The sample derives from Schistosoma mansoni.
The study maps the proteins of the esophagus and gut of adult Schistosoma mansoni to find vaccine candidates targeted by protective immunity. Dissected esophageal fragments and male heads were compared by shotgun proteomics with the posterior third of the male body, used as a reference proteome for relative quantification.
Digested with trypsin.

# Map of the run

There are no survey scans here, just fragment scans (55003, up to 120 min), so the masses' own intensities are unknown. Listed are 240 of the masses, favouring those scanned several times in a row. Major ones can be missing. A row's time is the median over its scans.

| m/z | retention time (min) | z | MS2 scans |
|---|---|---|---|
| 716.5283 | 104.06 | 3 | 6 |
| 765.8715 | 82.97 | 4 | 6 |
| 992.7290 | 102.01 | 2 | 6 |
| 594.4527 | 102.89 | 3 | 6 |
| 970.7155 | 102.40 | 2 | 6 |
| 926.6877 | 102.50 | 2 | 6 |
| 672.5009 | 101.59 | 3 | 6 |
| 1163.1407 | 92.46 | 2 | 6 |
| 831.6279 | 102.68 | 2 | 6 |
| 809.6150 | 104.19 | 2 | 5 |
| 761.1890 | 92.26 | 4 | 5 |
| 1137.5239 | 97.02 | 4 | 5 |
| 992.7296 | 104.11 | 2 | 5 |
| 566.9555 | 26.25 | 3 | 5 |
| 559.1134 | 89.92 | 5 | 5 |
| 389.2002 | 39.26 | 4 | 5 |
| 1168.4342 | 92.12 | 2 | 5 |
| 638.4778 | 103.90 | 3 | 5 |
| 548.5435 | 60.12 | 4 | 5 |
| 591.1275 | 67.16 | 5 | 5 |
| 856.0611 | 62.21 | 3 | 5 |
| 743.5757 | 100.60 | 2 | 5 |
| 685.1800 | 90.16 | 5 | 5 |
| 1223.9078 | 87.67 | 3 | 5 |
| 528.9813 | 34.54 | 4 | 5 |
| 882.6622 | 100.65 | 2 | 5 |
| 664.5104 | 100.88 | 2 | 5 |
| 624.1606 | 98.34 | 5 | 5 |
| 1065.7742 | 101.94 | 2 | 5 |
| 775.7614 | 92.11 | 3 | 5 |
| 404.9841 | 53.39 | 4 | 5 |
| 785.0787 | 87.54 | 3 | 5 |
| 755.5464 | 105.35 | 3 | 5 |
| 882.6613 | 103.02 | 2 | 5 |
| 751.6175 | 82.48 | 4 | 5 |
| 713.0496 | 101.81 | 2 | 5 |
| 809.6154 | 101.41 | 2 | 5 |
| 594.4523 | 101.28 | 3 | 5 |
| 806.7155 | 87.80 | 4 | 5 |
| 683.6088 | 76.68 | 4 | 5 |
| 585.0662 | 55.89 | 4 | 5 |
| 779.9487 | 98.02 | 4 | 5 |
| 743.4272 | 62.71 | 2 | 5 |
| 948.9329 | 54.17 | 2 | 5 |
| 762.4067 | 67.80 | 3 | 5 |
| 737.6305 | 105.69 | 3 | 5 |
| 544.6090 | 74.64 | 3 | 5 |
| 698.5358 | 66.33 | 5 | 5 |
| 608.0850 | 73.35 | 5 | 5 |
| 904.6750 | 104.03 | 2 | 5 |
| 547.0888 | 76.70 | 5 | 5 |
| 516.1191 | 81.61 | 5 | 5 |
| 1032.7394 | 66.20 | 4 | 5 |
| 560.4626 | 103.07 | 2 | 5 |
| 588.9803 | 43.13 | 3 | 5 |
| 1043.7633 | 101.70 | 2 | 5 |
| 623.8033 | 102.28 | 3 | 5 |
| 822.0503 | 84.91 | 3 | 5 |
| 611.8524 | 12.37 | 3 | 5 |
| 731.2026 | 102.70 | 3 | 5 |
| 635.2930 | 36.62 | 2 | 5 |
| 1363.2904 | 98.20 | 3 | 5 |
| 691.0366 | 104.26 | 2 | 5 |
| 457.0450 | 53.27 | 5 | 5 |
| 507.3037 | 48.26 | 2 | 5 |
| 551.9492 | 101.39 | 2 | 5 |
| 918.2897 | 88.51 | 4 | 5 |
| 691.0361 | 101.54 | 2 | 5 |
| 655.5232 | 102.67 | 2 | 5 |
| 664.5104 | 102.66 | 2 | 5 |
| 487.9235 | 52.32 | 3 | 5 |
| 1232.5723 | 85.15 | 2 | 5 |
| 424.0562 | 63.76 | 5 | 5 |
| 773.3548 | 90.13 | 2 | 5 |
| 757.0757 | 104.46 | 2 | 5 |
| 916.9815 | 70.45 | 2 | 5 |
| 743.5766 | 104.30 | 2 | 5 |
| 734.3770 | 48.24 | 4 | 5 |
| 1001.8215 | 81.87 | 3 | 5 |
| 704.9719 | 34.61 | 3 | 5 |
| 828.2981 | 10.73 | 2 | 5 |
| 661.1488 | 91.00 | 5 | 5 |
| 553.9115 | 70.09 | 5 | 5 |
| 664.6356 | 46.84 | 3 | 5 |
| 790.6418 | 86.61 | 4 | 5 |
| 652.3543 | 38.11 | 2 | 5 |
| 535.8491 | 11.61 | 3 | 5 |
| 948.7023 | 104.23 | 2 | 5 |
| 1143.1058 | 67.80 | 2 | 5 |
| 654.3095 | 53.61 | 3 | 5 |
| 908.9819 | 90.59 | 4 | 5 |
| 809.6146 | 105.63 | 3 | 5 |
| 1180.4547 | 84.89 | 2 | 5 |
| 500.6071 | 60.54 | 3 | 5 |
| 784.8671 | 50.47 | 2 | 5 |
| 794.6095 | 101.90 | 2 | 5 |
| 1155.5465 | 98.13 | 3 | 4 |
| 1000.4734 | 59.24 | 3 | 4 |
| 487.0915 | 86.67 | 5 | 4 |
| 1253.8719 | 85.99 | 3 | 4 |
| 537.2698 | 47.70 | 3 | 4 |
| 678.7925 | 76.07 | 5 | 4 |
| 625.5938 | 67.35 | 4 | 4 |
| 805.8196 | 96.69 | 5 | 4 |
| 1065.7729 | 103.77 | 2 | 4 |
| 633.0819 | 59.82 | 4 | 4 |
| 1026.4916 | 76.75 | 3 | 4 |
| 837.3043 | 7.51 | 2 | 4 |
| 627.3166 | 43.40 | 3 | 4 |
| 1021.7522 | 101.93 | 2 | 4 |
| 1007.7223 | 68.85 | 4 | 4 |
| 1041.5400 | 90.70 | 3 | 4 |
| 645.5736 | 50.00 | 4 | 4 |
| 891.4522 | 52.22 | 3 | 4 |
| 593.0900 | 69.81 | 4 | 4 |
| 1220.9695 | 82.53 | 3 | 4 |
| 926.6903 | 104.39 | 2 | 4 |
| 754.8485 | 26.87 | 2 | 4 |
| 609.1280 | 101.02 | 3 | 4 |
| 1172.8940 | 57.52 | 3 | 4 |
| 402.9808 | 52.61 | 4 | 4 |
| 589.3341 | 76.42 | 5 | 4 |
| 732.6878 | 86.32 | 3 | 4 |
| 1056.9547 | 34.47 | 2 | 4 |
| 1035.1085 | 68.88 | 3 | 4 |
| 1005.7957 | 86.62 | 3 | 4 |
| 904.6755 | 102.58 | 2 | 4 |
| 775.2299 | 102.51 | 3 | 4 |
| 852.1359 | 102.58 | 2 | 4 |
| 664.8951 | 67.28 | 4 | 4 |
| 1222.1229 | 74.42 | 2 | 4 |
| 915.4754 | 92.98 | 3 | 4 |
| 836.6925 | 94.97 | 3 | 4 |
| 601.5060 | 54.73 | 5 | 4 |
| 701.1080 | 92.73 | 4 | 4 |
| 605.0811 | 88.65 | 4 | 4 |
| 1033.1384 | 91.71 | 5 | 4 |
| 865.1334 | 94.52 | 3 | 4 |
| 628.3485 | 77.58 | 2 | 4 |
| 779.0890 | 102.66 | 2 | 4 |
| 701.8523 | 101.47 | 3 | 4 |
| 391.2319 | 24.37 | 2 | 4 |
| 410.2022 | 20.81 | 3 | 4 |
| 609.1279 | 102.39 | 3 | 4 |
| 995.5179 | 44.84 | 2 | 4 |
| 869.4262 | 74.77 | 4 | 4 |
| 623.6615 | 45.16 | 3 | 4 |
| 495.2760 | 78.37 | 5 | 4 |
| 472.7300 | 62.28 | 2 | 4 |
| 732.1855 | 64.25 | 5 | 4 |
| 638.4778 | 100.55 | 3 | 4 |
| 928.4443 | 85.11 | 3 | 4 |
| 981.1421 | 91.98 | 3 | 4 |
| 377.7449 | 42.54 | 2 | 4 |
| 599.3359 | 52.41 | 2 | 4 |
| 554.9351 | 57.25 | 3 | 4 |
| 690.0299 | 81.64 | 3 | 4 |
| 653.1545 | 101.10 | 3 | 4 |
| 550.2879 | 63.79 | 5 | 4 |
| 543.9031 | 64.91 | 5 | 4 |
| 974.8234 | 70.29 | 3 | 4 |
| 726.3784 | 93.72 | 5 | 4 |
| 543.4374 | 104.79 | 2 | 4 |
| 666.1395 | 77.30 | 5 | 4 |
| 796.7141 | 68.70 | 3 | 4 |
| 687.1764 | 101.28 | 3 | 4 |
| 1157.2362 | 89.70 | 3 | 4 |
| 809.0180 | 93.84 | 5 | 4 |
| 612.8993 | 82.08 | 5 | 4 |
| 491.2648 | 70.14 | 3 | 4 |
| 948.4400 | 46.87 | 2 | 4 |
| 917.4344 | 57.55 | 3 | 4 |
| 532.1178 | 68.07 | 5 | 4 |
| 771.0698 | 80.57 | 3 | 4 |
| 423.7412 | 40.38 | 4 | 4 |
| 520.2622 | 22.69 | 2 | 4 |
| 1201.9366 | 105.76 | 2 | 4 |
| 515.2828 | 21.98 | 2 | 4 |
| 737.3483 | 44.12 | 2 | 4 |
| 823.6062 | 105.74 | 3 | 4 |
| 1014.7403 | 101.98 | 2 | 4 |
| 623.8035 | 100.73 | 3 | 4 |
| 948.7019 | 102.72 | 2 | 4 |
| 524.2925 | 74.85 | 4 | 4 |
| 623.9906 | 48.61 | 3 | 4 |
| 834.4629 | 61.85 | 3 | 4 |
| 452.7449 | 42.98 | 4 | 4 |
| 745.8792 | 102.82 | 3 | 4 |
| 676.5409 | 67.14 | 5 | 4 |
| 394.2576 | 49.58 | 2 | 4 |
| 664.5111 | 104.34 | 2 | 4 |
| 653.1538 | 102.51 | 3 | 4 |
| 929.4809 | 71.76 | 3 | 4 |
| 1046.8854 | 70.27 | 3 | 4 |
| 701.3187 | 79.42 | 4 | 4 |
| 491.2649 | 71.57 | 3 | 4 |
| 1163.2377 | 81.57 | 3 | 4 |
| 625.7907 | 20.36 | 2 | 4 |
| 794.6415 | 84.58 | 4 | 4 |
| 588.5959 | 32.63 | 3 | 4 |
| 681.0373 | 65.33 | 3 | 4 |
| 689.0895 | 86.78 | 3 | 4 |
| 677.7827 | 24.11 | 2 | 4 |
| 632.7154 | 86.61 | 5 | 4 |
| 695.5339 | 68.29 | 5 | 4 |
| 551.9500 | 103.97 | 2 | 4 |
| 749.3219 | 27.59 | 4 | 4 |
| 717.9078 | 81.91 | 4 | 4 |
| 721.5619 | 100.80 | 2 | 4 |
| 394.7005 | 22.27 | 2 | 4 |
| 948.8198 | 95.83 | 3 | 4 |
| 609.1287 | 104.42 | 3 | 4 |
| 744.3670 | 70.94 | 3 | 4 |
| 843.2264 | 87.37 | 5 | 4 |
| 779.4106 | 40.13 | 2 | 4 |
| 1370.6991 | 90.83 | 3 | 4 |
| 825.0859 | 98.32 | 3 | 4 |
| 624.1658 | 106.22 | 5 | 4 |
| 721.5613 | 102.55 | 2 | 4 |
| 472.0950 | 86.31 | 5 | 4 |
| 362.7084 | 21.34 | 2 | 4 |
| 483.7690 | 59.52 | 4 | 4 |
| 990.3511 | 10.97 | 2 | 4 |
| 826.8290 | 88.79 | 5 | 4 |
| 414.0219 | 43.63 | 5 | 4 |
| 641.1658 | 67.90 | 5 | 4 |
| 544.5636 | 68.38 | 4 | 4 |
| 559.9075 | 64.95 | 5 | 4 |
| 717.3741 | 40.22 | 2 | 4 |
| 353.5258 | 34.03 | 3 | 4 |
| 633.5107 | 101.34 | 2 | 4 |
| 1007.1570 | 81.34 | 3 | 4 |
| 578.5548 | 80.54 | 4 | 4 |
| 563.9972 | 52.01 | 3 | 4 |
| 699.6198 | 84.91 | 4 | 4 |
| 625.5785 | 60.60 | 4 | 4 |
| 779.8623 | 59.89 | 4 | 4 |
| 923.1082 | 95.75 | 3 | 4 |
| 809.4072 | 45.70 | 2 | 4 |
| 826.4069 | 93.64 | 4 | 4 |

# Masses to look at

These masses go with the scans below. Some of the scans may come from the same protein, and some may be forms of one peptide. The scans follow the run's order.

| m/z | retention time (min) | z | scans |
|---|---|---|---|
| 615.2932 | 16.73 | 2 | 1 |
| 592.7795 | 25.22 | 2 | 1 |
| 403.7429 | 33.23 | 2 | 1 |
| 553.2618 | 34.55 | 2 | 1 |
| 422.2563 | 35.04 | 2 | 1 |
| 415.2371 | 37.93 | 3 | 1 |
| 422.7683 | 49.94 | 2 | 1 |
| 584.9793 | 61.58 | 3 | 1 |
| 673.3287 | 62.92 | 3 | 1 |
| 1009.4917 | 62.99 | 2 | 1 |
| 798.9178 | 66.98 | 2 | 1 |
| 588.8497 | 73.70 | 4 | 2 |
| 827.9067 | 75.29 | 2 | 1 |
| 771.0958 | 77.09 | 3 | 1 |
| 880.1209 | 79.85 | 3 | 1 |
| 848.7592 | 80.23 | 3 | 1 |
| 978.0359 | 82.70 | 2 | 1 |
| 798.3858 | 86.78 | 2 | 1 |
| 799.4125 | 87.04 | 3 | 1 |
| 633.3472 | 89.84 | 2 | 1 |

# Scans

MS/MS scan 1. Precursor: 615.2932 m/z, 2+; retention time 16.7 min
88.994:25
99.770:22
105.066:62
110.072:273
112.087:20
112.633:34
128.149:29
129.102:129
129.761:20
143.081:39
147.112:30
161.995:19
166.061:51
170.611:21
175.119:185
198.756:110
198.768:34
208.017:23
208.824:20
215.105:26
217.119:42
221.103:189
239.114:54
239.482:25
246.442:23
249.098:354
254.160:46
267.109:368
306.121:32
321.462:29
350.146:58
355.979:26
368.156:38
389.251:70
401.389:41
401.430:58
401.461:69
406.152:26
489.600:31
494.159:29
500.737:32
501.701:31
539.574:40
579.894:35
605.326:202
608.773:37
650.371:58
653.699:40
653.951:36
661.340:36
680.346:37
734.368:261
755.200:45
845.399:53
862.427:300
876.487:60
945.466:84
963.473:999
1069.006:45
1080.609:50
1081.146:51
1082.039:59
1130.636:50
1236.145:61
Likeliest peptide: EHTQESETLR
Estimated confidence: confident, 99%
From: Putative rab (A0A3Q0KCU2)
Labelled peaks: [(175.119, "y1"), (389.251, "y3"), (605.326, "y5"), (734.368, "y6"), (862.427, "y7"), (963.473, "y8"), (267.109, "b2"), (368.156, "b3"), (845.399, "y7-NH3"), (945.466, "y8-H2O"), (249.098, "b2-H2O"), (350.146, "b3-H2O"), (239.114, "a2"), (110.072, "imm(H)"), (112.087, "imm(R-NH3)")]

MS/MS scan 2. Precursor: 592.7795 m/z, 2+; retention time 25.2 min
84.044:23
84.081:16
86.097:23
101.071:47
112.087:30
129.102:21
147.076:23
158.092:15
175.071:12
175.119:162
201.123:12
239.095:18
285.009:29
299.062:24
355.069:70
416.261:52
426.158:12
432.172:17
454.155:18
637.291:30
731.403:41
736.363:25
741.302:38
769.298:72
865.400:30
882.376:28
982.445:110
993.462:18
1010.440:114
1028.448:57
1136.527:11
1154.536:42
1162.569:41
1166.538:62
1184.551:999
Likeliest peptide: TVSSDQTYQR
Estimated confidence: unlikely, 20%
Alternative assignments: RYQM[+15.9949]QAESR (unlikely, 15%)
More than one peptide fits the precursor and some of the fragments.
From: Leishmanolysin-like peptidase (A0A5K4F3D9), if the peptide is right
Labelled peaks, assuming the first: [(175.119, "y1"), (201.123, "b2"), (882.376, "b8"), (1010.440, "b9"), (158.092, "y1-NH3"), (982.445, "a9"), (1184.551, "precursor"), (84.044, "imm(Q-NH3)"), (101.071, "imm(Q)"), (112.087, "imm(R-NH3)")]

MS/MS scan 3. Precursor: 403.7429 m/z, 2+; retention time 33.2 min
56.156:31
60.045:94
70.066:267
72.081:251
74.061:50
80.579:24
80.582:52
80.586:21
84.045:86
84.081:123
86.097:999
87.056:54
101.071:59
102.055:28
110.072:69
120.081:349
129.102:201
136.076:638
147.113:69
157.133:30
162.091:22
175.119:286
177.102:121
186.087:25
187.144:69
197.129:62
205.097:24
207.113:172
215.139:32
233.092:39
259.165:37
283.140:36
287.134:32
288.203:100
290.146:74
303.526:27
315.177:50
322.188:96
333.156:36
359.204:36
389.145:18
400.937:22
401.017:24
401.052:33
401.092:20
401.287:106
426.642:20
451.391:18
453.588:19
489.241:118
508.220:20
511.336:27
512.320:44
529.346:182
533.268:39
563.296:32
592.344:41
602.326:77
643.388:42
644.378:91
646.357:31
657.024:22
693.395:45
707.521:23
Likeliest peptide: LTGQFIK
Estimated confidence: likely, 75%
Alternative assignments: ITFQVAK (unlikely, 10%)
More than one peptide fits the precursor and some of the fragments.
From: Rabconnectin-related (A0A3Q0KL53), if the peptide is right
Labelled peaks, assuming the first: [(147.113, "y1"), (592.344, "y5"), (693.395, "y6"), (215.139, "b2"), (129.102, "y1-H2O"), (197.129, "b2-H2O"), (187.144, "a2"), (287.134, "internal-TGQ"), (333.156, "internal-GQF"), (74.061, "imm(T)"), (84.045, "imm(Q-NH3)"), (84.081, "imm(K-NH3)"), (86.097, "imm(L/I)"), (101.071, "imm(Q)"), (120.081, "imm(F)")]

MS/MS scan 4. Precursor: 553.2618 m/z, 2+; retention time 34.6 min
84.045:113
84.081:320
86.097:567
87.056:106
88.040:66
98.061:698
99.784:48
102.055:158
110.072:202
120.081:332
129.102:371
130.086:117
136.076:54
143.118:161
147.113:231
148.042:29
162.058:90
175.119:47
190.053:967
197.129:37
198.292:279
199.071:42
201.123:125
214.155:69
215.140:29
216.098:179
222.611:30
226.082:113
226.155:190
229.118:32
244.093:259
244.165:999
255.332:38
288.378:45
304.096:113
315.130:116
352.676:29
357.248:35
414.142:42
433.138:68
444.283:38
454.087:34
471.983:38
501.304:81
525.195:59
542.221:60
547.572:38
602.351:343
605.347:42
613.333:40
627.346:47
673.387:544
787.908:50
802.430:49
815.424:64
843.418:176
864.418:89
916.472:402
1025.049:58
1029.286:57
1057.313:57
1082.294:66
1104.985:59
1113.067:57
Likeliest peptide: [+42.0106]-M[+15.9949]NEATGSLPK
Estimated confidence: confident, 99%
From: Adenine phosphoribosyltransferase (G4VQJ3)
Labelled peaks: [(147.113, "y1"), (244.165, "y2"), (357.248, "y3"), (444.283, "y4"), (501.304, "y5"), (602.351, "y6"), (673.387, "y7"), (802.430, "y8"), (916.472, "y9"), (190.053, "b1"), (304.096, "b2"), (433.138, "b3"), (129.102, "y1-H2O"), (130.086, "y1-NH3"), (226.155, "y2-H2O"), (162.058, "a1"), (201.123, "internal-SL"), (216.098, "internal-NE-CO"), (226.082, "internal-NE-H2O"), (244.093, "internal-NE"), (315.130, "internal-NEA"), (84.045, "imm(E-H2O)"), (84.081, "imm(K-NH3)"), (86.097, "imm(L/I)"), (87.056, "imm(N)"), (102.055, "imm(E)")]

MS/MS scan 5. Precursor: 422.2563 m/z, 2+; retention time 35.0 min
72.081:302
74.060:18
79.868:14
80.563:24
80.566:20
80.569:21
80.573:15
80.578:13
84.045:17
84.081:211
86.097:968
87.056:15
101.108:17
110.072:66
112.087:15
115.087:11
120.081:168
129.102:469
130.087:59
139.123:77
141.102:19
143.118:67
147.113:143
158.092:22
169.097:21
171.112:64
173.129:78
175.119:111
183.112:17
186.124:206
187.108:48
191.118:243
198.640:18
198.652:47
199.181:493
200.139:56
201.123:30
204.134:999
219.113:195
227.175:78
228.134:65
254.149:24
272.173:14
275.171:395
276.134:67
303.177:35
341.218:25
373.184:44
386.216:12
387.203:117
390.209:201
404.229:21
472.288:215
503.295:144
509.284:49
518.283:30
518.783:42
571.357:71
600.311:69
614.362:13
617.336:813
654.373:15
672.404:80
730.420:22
Likeliest peptide: LINLSGAR
Estimated confidence: confident, 99%
From: Adenine phosphoribosyltransferase (G4VQJ3)
Labelled peaks: [(175.119, "y1"), (303.177, "y3"), (390.209, "y4"), (503.295, "y5"), (617.336, "y6"), (730.420, "y7"), (227.175, "b2"), (341.218, "b3"), (158.092, "y1-NH3"), (373.184, "y4-NH3"), (600.311, "y6-NH3"), (199.181, "a2"), (86.097, "imm(L/I)"), (87.056, "imm(N)"), (112.087, "imm(R-NH3)")]

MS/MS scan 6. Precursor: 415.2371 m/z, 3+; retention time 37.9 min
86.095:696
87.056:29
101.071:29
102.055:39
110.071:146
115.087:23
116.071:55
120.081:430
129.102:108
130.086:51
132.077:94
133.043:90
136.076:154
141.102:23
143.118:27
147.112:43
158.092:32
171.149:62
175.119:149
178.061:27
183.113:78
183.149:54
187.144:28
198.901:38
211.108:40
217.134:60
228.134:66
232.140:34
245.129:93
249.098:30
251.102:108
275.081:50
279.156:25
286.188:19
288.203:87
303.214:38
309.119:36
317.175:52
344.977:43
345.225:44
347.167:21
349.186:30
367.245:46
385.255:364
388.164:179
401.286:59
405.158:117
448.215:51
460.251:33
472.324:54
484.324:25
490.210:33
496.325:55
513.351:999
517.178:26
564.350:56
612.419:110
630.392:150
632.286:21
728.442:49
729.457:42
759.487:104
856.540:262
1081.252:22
Likeliest peptide: LNC[+57.0215]PFVPIRK
Estimated confidence: confident, 99%
From: Adenine phosphoribosyltransferase (G4VQJ3)
Labelled peaks: [(147.112, "y1"), (303.214, "y2"), (513.351, "y4"), (612.419, "y5"), (759.487, "y6"), (856.540, "y7"), (228.134, "b2"), (388.164, "b3"), (632.286, "b5"), (129.102, "y1-H2O"), (130.086, "y1-NH3"), (286.188, "y2-NH3"), (496.325, "y4-NH3"), (211.108, "b2-NH3"), (217.134, "internal-PF-CO"), (245.129, "internal-PF"), (275.081, "internal-NC[+57.0215]"), (367.245, "internal-PIR"), (405.158, "internal-C[+57.0215]PF"), (86.095, "imm(L/I)"), (87.056, "imm(N)"), (120.081, "imm(F)"), (133.043, "imm(C(cam))")]

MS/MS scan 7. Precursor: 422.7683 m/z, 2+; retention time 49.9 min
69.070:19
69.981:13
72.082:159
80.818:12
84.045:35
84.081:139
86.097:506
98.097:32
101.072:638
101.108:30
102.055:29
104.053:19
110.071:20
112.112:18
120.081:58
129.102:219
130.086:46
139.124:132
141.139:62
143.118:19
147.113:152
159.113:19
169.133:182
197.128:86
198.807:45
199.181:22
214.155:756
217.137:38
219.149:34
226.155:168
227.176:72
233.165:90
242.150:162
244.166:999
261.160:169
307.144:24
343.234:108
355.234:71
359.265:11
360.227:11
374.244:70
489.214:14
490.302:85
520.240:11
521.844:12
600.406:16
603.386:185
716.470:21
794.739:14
Likeliest peptide: IQKTINK
Estimated confidence: possible, 55%
Alternative assignments: QLTKINK (unlikely, 5%)
More than one peptide fits the precursor and some of the fragments.
Labelled peaks, assuming the first: [(147.113, "y1"), (261.160, "y2"), (374.244, "y3"), (603.386, "y5"), (242.150, "b2"), (129.102, "y1-H2O"), (130.086, "y1-NH3"), (214.155, "a2"), (343.234, "internal-KTI"), (84.045, "imm(Q-NH3)"), (84.081, "imm(K-NH3)"), (86.097, "imm(L/I)"), (101.072, "imm(Q)"), (101.108, "imm(K)")]

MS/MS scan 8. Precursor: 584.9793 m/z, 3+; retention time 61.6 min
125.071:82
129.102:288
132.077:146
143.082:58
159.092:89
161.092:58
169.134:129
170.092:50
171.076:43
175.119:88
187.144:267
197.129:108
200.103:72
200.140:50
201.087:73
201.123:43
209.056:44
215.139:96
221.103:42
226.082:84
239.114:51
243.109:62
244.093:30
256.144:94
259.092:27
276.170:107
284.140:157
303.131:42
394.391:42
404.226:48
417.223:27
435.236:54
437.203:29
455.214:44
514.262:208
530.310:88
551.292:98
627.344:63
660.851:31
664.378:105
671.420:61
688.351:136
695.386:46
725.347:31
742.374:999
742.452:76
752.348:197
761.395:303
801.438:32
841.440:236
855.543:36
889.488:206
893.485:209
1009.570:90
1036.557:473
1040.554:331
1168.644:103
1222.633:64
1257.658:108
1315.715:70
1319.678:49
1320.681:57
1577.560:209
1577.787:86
Likeliest peptide: RIEDLDVPVHTLFQA
Estimated confidence: probable, 90%
From: Adenine phosphoribosyltransferase (G4VQJ3)
Labelled peaks: [(514.262, "b4"), (627.344, "b5"), (742.374, "b6"), (841.440, "b7"), (200.103, "y2-H2O"), (201.087, "y2-NH3"), (1222.633, "y11-NH3"), (725.347, "b6-NH3"), (1257.658, "b11-H2O"), (435.236, "internal-PVHT"), (695.386, "internal-PVHTLF")]

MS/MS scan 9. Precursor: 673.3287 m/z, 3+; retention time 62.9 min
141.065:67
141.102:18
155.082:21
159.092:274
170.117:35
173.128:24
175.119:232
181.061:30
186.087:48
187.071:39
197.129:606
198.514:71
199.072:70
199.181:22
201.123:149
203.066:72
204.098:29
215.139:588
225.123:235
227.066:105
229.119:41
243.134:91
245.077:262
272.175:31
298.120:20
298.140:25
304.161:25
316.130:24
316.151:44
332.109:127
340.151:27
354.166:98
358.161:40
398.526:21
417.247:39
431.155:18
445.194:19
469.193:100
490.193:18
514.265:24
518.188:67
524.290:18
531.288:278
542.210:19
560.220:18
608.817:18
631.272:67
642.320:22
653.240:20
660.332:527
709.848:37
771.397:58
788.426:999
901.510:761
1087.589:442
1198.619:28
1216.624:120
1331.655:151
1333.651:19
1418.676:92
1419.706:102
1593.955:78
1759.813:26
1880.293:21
Likeliest peptide: ELEDLSDEWLKENLER
Estimated confidence: confident, 99%
From: ADF-H domain-containing protein (A0A5K4FAN3)
Labelled peaks: [(175.119, "y1"), (304.161, "y2"), (417.247, "y3"), (531.288, "y4"), (660.332, "y5"), (788.426, "y6"), (901.510, "y7"), (1087.589, "y8"), (1216.624, "y9"), (608.817, "y9²⁺"), (1331.655, "y10"), (709.848, "y11²⁺"), (243.134, "b2"), (514.265, "y4-NH3"), (642.320, "y5-H2O"), (771.397, "y6-NH3"), (1198.619, "y9-H2O"), (225.123, "b2-H2O"), (354.166, "b3-H2O"), (469.193, "b4-H2O"), (215.139, "a2"), (173.128, "internal-LS-CO"), (201.123, "internal-LS"), (203.066, "internal-SD"), (227.066, "internal-ED-H2O"), (229.119, "internal-DL"), (245.077, "internal-ED"), (298.120, "internal-EW-H2O"), (298.140, "internal-DLS-H2O"), (316.130, "internal-EW"), (316.151, "internal-DLS"), (332.109, "internal-SDE"), (340.151, "internal-LED-H2O"), (358.161, "internal-LED"), (431.155, "internal-DEW"), (445.194, "internal-EDLS"), (518.188, "internal-SDEW"), (159.092, "imm(W)")]

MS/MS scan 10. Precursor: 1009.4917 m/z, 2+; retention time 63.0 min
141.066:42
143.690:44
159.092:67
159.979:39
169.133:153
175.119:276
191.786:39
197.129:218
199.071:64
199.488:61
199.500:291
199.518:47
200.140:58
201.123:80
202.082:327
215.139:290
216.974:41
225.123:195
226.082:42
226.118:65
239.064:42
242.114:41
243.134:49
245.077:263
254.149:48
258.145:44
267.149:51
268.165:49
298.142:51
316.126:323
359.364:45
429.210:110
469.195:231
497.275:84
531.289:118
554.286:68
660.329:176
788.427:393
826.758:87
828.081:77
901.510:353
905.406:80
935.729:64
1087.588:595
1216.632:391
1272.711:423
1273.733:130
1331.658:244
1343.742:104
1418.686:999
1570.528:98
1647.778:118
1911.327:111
Same neutral mass as scan 9, in a different charge state and at about the same time. Recurring here: that scan's y1, y4, y5, y6, y7, y8, y9 and y10.
Likeliest peptide: ELEDLSDEWLKENLER
Estimated confidence: confident, 99%
From: ADF-H domain-containing protein (A0A5K4FAN3)
Labelled peaks: [(175.119, "y1"), (531.289, "y4"), (660.329, "y5"), (788.427, "y6"), (901.510, "y7"), (1087.588, "y8"), (1216.632, "y9"), (1331.658, "y10"), (1418.686, "y11"), (243.134, "b2"), (225.123, "b2-H2O"), (469.195, "b4-H2O"), (215.139, "a2"), (201.123, "internal-LS"), (245.077, "internal-ED"), (258.145, "internal-KE"), (429.210, "internal-EWL"), (159.092, "imm(W)")]

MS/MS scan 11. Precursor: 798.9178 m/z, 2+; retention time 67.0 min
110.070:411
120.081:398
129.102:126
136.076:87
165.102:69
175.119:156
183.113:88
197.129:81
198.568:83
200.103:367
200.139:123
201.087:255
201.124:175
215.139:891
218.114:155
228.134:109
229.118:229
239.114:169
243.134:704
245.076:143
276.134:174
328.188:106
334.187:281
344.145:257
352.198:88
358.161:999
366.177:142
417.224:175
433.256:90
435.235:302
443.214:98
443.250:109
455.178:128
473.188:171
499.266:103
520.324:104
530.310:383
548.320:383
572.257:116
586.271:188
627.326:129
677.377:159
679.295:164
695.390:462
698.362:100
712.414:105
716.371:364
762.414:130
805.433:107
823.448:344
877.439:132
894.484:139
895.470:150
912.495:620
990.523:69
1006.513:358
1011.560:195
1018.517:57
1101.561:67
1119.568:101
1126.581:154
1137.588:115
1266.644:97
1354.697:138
Likeliest peptide: IEDLDVPVHTLFQA
Estimated confidence: confident, 99%
From: Adenine phosphoribosyltransferase (G4VQJ3)
Labelled peaks: [(218.114, "y2"), (716.371, "y6"), (912.495, "y8"), (1011.560, "y9"), (1126.581, "y10"), (1354.697, "y12"), (243.134, "b2"), (358.161, "b3"), (586.271, "b5"), (1018.517, "b9"), (1119.568, "b10"), (200.103, "y2-H2O"), (201.087, "y2-NH3"), (698.362, "y6-H2O"), (894.484, "y8-H2O"), (895.470, "y8-NH3"), (1101.561, "b10-H2O"), (215.139, "a2"), (990.523, "a9"), (197.129, "internal-VP"), (201.124, "internal-DL-CO"), (229.118, "internal-DL"), (239.114, "internal-HT"), (245.076, "internal-ED"), (276.134, "internal-FQ"), (328.188, "internal-LDV"), (334.187, "internal-PVH"), (344.145, "internal-DLD"), (352.198, "internal-HTL"), (433.256, "internal-VPVH"), (435.235, "internal-PVHT"), (443.214, "internal-DLDV"), (473.188, "internal-EDLD"), (499.266, "internal-HTLF"), (548.320, "internal-PVHTL"), (695.390, "internal-PVHTLF"), (110.070, "imm(H)"), (120.081, "imm(F)")]

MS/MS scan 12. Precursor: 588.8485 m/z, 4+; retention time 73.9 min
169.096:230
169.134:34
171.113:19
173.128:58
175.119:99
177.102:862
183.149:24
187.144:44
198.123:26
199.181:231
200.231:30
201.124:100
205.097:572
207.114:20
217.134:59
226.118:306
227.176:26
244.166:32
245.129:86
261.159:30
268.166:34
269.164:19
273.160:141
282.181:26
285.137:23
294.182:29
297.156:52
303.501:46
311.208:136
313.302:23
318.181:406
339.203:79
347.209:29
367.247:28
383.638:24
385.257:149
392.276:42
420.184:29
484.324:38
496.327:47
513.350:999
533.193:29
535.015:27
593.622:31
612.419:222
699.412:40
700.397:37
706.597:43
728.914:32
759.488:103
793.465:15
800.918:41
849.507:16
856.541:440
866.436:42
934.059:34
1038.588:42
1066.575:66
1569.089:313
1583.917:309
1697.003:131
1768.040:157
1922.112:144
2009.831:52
Relative to scan 6, this peptide measures about 1108.68 Da heavier. The peaks in common include scan 6's y4, y5, y6 and y7.
Likeliest peptide: GFLLGPALALRLNC[+57.0215]PFVPIRK
Estimated confidence: confident, 99%
From: Adenine phosphoribosyltransferase (G4VQJ3)
Labelled peaks: [(513.350, "y4"), (612.419, "y5"), (759.488, "y6"), (856.541, "y7"), (700.397, "y11²⁺"), (1583.917, "y13"), (1697.003, "y14"), (1768.040, "y15"), (1922.112, "y17"), (205.097, "b2"), (318.181, "b3"), (496.327, "y4-NH3"), (177.102, "a2"), (169.096, "internal-PA"), (171.113, "internal-LG"), (199.181, "internal-LL-CO"), (217.134, "internal-PF-CO"), (226.118, "internal-GPA"), (227.176, "internal-LL"), (245.129, "internal-PF"), (261.159, "internal-FL"), (268.166, "internal-LGP"), (282.181, "internal-PAL"), (339.203, "internal-LGPA"), (367.247, "internal-PIR")]

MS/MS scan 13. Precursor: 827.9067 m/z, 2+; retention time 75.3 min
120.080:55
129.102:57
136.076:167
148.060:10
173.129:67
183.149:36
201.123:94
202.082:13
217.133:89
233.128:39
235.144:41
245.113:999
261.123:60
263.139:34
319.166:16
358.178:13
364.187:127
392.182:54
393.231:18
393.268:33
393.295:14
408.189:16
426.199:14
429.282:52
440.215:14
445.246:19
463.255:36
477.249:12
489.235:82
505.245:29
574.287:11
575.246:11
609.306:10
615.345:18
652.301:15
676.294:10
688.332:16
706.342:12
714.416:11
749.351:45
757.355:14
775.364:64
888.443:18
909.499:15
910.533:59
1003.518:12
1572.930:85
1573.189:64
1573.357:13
Likeliest peptide: SIYVEGGSLPYPFPE
Estimated confidence: confident, 99%
From: Aldedh domain-containing protein (G4VAZ9)
Labelled peaks: [(148.060, "y1"), (245.113, "y2"), (392.182, "y3"), (489.235, "y4"), (652.301, "y5"), (749.351, "y6"), (201.123, "b2"), (364.187, "b3"), (463.255, "b4"), (706.342, "b7"), (1003.518, "b10"), (445.246, "b4-H2O"), (574.287, "b5-H2O"), (688.332, "b7-H2O"), (775.364, "b8-H2O"), (888.443, "b9-H2O"), (173.129, "a2"), (202.082, "internal-GGS"), (233.128, "internal-PY-CO"), (235.144, "internal-YV-CO"), (261.123, "internal-PY"), (263.139, "internal-YV"), (358.178, "internal-PYP"), (408.189, "internal-YPF"), (505.245, "internal-PYPF"), (120.080, "imm(F)"), (136.076, "imm(Y)")]

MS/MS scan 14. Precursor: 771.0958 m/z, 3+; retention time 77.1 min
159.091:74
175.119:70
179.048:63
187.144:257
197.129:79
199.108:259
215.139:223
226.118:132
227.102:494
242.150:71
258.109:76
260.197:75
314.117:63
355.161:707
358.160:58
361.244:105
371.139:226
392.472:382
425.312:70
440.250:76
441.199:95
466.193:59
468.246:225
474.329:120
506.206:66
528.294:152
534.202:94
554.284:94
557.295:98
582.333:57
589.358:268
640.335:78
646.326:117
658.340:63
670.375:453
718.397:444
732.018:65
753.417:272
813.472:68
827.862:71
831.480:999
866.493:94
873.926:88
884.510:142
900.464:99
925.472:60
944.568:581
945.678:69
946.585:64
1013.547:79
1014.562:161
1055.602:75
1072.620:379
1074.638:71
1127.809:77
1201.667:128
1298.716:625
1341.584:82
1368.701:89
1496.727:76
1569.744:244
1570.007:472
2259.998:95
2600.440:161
Likeliest peptide: IDKEALTIEPEQILEDITLK
Estimated confidence: confident, 99%
From: ADF-H domain-containing protein (A0A5K4FAN3)
Labelled peaks: [(260.197, "y2"), (361.244, "y3"), (474.329, "y4"), (589.358, "y5"), (718.397, "y6"), (831.480, "y7"), (944.568, "y8"), (1072.620, "y9"), (1201.667, "y10"), (1298.716, "y11"), (557.295, "b5"), (670.375, "b6"), (884.510, "b8"), (1013.547, "b9"), (813.472, "y7-H2O"), (1055.602, "y9-NH3"), (528.294, "y9-NH3²⁺"), (468.246, "b4-H2O"), (753.417, "b7-H2O"), (866.493, "b8-H2O"), (187.144, "internal-LT-CO"), (197.129, "internal-LT-H2O"), (199.108, "internal-EP-CO"), (215.139, "internal-LT"), (227.102, "internal-EP"), (242.150, "internal-QI"), (258.109, "internal-EQ"), (355.161, "internal-PEQ"), (358.160, "internal-LED")]

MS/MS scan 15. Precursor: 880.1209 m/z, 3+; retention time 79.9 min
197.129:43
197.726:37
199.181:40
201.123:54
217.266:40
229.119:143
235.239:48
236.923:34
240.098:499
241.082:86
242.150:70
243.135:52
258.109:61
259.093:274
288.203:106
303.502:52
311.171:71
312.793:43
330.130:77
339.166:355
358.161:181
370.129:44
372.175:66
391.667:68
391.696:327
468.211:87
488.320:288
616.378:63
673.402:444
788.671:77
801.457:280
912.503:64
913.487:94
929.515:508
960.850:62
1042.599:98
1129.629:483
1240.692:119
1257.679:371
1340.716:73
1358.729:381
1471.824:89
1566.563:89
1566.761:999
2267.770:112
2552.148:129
Likeliest peptide: [-17.0265]-QQVEEAQEELLTQSLQQGQSLIR
Estimated confidence: probable, 90%
From: Putative rab (A0A3Q0KCU2)
Labelled peaks: [(288.203, "y2"), (488.320, "y4"), (616.378, "y5"), (673.402, "y6"), (801.457, "y7"), (929.515, "y8"), (1042.599, "y9"), (1129.629, "y10"), (1358.729, "y12"), (1471.824, "y13"), (240.098, "b2"), (339.166, "b3"), (468.211, "b4"), (1340.716, "y12-H2O"), (913.487, "y16-NH3²⁺"), (311.171, "a3"), (201.123, "internal-SL"), (229.119, "internal-VE"), (241.082, "internal-EE-H2O"), (242.150, "internal-LQ"), (243.135, "internal-EL"), (258.109, "internal-QE"), (259.093, "internal-EE"), (330.130, "internal-EEA"), (358.161, "internal-VEE"), (372.175, "internal-EEL")]

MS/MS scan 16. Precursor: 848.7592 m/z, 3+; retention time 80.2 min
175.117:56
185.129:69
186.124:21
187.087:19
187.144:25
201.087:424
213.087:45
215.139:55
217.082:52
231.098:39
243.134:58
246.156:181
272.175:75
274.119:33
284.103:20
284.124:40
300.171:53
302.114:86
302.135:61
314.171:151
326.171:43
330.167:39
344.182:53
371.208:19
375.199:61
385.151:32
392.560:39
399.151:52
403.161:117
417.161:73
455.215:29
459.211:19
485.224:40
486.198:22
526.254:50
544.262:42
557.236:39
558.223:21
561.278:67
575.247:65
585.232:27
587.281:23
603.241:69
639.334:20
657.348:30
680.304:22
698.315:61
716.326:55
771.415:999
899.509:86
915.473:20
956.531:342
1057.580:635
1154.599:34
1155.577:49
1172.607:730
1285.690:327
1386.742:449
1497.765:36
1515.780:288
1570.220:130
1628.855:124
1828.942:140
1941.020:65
Likeliest peptide: AETDWLAELETLDTGKPLWEAR
Estimated confidence: confident, 99%
From: Aldedh domain-containing protein (G4VAZ9)
Labelled peaks: [(175.117, "y1"), (246.156, "y2"), (375.199, "y3"), (561.278, "y4"), (771.415, "y6"), (899.509, "y7"), (956.531, "y8"), (1057.580, "y9"), (1172.607, "y10"), (1285.690, "y11"), (1386.742, "y12"), (1515.780, "y13"), (1628.855, "y14"), (1828.942, "y16"), (201.087, "b2"), (302.135, "b3"), (417.161, "b4"), (603.241, "b5"), (716.326, "b6"), (1154.599, "y10-H2O"), (1155.577, "y10-NH3"), (1497.765, "y13-H2O"), (284.124, "b3-H2O"), (399.151, "b4-H2O"), (585.232, "b5-H2O"), (698.315, "b6-H2O"), (575.247, "a5"), (185.129, "internal-LA"), (186.124, "internal-GK"), (187.144, "internal-TL-CO"), (213.087, "internal-ET-H2O"), (215.139, "internal-TL"), (217.082, "internal-TD"), (231.098, "internal-ET"), (243.134, "internal-EL"), (272.175, "internal-WL-CO"), (274.119, "internal-DW-CO"), (300.171, "internal-WL"), (302.114, "internal-DW"), (314.171, "internal-LAE"), (326.171, "internal-LET-H2O"), (330.167, "internal-TLD"), (344.182, "internal-LET"), (371.208, "internal-WLA"), (385.151, "internal-TDW-H2O"), (403.161, "internal-TDW"), (459.211, "internal-ETLD")]

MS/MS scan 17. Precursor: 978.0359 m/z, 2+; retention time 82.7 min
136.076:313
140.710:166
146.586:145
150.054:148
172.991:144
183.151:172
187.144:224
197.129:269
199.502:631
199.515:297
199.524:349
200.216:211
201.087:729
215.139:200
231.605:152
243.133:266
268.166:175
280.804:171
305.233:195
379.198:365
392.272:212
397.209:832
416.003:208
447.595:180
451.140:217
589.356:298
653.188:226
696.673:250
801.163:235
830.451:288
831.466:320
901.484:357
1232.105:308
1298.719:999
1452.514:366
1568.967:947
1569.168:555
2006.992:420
Against scan 14, the neutral mass is about 356.21 Da lighter. Recurring here: scan 14's y5, y7 and y11. Moved by the same mass: scan 14's b5 to 201.087 (b2 here).
Likeliest peptide: EALTIEPEQILEDITLK
Estimated confidence: likely, 65%
From: ADF-H domain-containing protein (A0A5K4FAN3), if the peptide is right
Labelled peaks: [(589.356, "y5"), (831.466, "y7"), (1298.719, "y11"), (201.087, "b2"), (397.209, "b4-H2O")]

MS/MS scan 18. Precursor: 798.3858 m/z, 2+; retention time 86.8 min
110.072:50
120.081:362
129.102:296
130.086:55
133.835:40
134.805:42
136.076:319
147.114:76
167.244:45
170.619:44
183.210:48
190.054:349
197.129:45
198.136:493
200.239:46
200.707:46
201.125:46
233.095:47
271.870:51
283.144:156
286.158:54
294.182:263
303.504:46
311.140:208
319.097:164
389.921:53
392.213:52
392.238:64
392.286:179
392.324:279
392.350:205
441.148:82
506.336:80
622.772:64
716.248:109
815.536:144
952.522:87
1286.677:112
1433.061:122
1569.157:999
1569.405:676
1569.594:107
Likeliest peptide: [+42.0106]-M[+15.9949]EMTDDPLVLVFK
Estimated confidence: confident, 99%
From: Putative rab (A0A3Q0KCU2)
Labelled peaks: [(147.114, "y1"), (294.182, "y2"), (506.336, "y4"), (815.536, "y7"), (190.054, "b1"), (319.097, "b2"), (129.102, "y1-H2O"), (130.086, "y1-NH3"), (120.081, "imm(F)")]

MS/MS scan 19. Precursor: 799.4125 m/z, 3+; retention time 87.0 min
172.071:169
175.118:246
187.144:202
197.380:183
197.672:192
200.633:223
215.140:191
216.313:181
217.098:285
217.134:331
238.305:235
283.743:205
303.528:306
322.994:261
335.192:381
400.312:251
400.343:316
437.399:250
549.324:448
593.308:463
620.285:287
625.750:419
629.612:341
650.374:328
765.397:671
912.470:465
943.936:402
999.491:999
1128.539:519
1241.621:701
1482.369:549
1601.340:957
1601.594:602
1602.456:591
Likeliest peptide: GNLNSELTNLVIESFDTTITSK
Estimated confidence: probable, 90%
From: Rabconnectin-related (A0A3Q0KL53)
Labelled peaks: [(335.192, "y3"), (549.324, "y5"), (650.374, "y6"), (765.397, "y7"), (912.470, "y8"), (999.491, "y9"), (1128.539, "y10"), (1241.621, "y11"), (172.071, "b2")]

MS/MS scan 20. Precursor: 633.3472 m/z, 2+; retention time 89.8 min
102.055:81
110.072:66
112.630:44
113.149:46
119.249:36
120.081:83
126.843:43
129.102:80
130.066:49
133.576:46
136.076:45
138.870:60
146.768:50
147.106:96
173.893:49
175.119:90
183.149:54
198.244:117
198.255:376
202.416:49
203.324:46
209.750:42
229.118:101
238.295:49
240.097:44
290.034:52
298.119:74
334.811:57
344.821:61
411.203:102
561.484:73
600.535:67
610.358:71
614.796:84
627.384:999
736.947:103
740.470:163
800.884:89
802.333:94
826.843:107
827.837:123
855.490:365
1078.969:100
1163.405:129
Likeliest peptide: [-17.0265]-QWIDLPLLER
Estimated confidence: confident, 99%
From: Aldedh domain-containing protein (G4VAZ9)
Labelled peaks: [(175.119, "y1"), (627.384, "y5"), (740.470, "y6"), (855.490, "y7"), (298.119, "b2"), (411.203, "b3"), (610.358, "y5-NH3"), (102.055, "imm(E)")]

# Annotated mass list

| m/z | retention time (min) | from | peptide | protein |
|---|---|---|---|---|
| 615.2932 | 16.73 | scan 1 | EHTQESETLR | Putative rab (A0A3Q0KCU2) |
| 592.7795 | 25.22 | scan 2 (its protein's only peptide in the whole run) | TVSSDQTYQR (only a guess) | Leishmanolysin-like peptidase (A0A5K4F3D9), if the peptide is right (rests on one peptide) |
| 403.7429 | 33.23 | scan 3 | LTGQFIK (uncertain) | Rabconnectin-related (A0A3Q0KL53), if the peptide is right |
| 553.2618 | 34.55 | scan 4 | [+42.0106]-M[+15.9949]NEATGSLPK | Adenine phosphoribosyltransferase (G4VQJ3) |
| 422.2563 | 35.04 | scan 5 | LINLSGAR | Adenine phosphoribosyltransferase (G4VQJ3) |
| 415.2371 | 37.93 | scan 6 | LNC[+57.0215]PFVPIRK | Adenine phosphoribosyltransferase (G4VQJ3) |
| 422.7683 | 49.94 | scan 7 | IQKTINK (uncertain) | - |
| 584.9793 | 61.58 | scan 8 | RIEDLDVPVHTLFQA | Adenine phosphoribosyltransferase (G4VQJ3) |
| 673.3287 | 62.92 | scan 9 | ELEDLSDEWLKENLER | ADF-H domain-containing protein (A0A5K4FAN3) |
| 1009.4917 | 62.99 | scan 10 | ELEDLSDEWLKENLER | ADF-H domain-containing protein (A0A5K4FAN3) |
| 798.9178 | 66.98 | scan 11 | IEDLDVPVHTLFQA | Adenine phosphoribosyltransferase (G4VQJ3) |
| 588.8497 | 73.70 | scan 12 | GFLLGPALALRLNC[+57.0215]PFVPIRK | Adenine phosphoribosyltransferase (G4VQJ3) |
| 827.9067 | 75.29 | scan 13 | SIYVEGGSLPYPFPE | Aldedh domain-containing protein (G4VAZ9) |
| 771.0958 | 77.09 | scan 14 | IDKEALTIEPEQILEDITLK | ADF-H domain-containing protein (A0A5K4FAN3) |
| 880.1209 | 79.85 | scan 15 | [-17.0265]-QQVEEAQEELLTQSLQQGQSLIR | Putative rab (A0A3Q0KCU2) |
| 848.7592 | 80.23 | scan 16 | AETDWLAELETLDTGKPLWEAR | Aldedh domain-containing protein (G4VAZ9) |
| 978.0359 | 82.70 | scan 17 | EALTIEPEQILEDITLK (uncertain) | ADF-H domain-containing protein (A0A5K4FAN3), if the peptide is right |
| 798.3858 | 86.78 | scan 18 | [+42.0106]-M[+15.9949]EMTDDPLVLVFK | Putative rab (A0A3Q0KCU2) |
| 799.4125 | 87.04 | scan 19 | GNLNSELTNLVIESFDTTITSK | Rabconnectin-related (A0A3Q0KL53) |
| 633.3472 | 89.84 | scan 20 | [-17.0265]-QWIDLPLLER | Aldedh domain-containing protein (G4VAZ9) |

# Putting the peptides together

- Scans 1, 15 and 18: 3 peptides of Putative rab (A0A3Q0KCU2). These scans cover residues 1-13, 281-290 and 424-446 of its 506 residues.
- Scans 4, 5, 6, 8, 11 and 12: 6 peptides of Adenine phosphoribosyltransferase (G4VQJ3). These scans cover residues 1-10, 83-103, 157-164 and 182-196 of its 196 residues.
- Scans 9, 10 and 14: 2 peptides of ADF-H domain-containing protein (A0A5K4FAN3). These scans cover residues 35-54 and 124-139 of its 141 residues. Scan 17 may belong here too.
- Scans 13, 16 and 20: 3 peptides of Aldedh domain-containing protein (G4VAZ9). These scans cover residues 79-88, 101-122 and 499-513 of its 513 residues.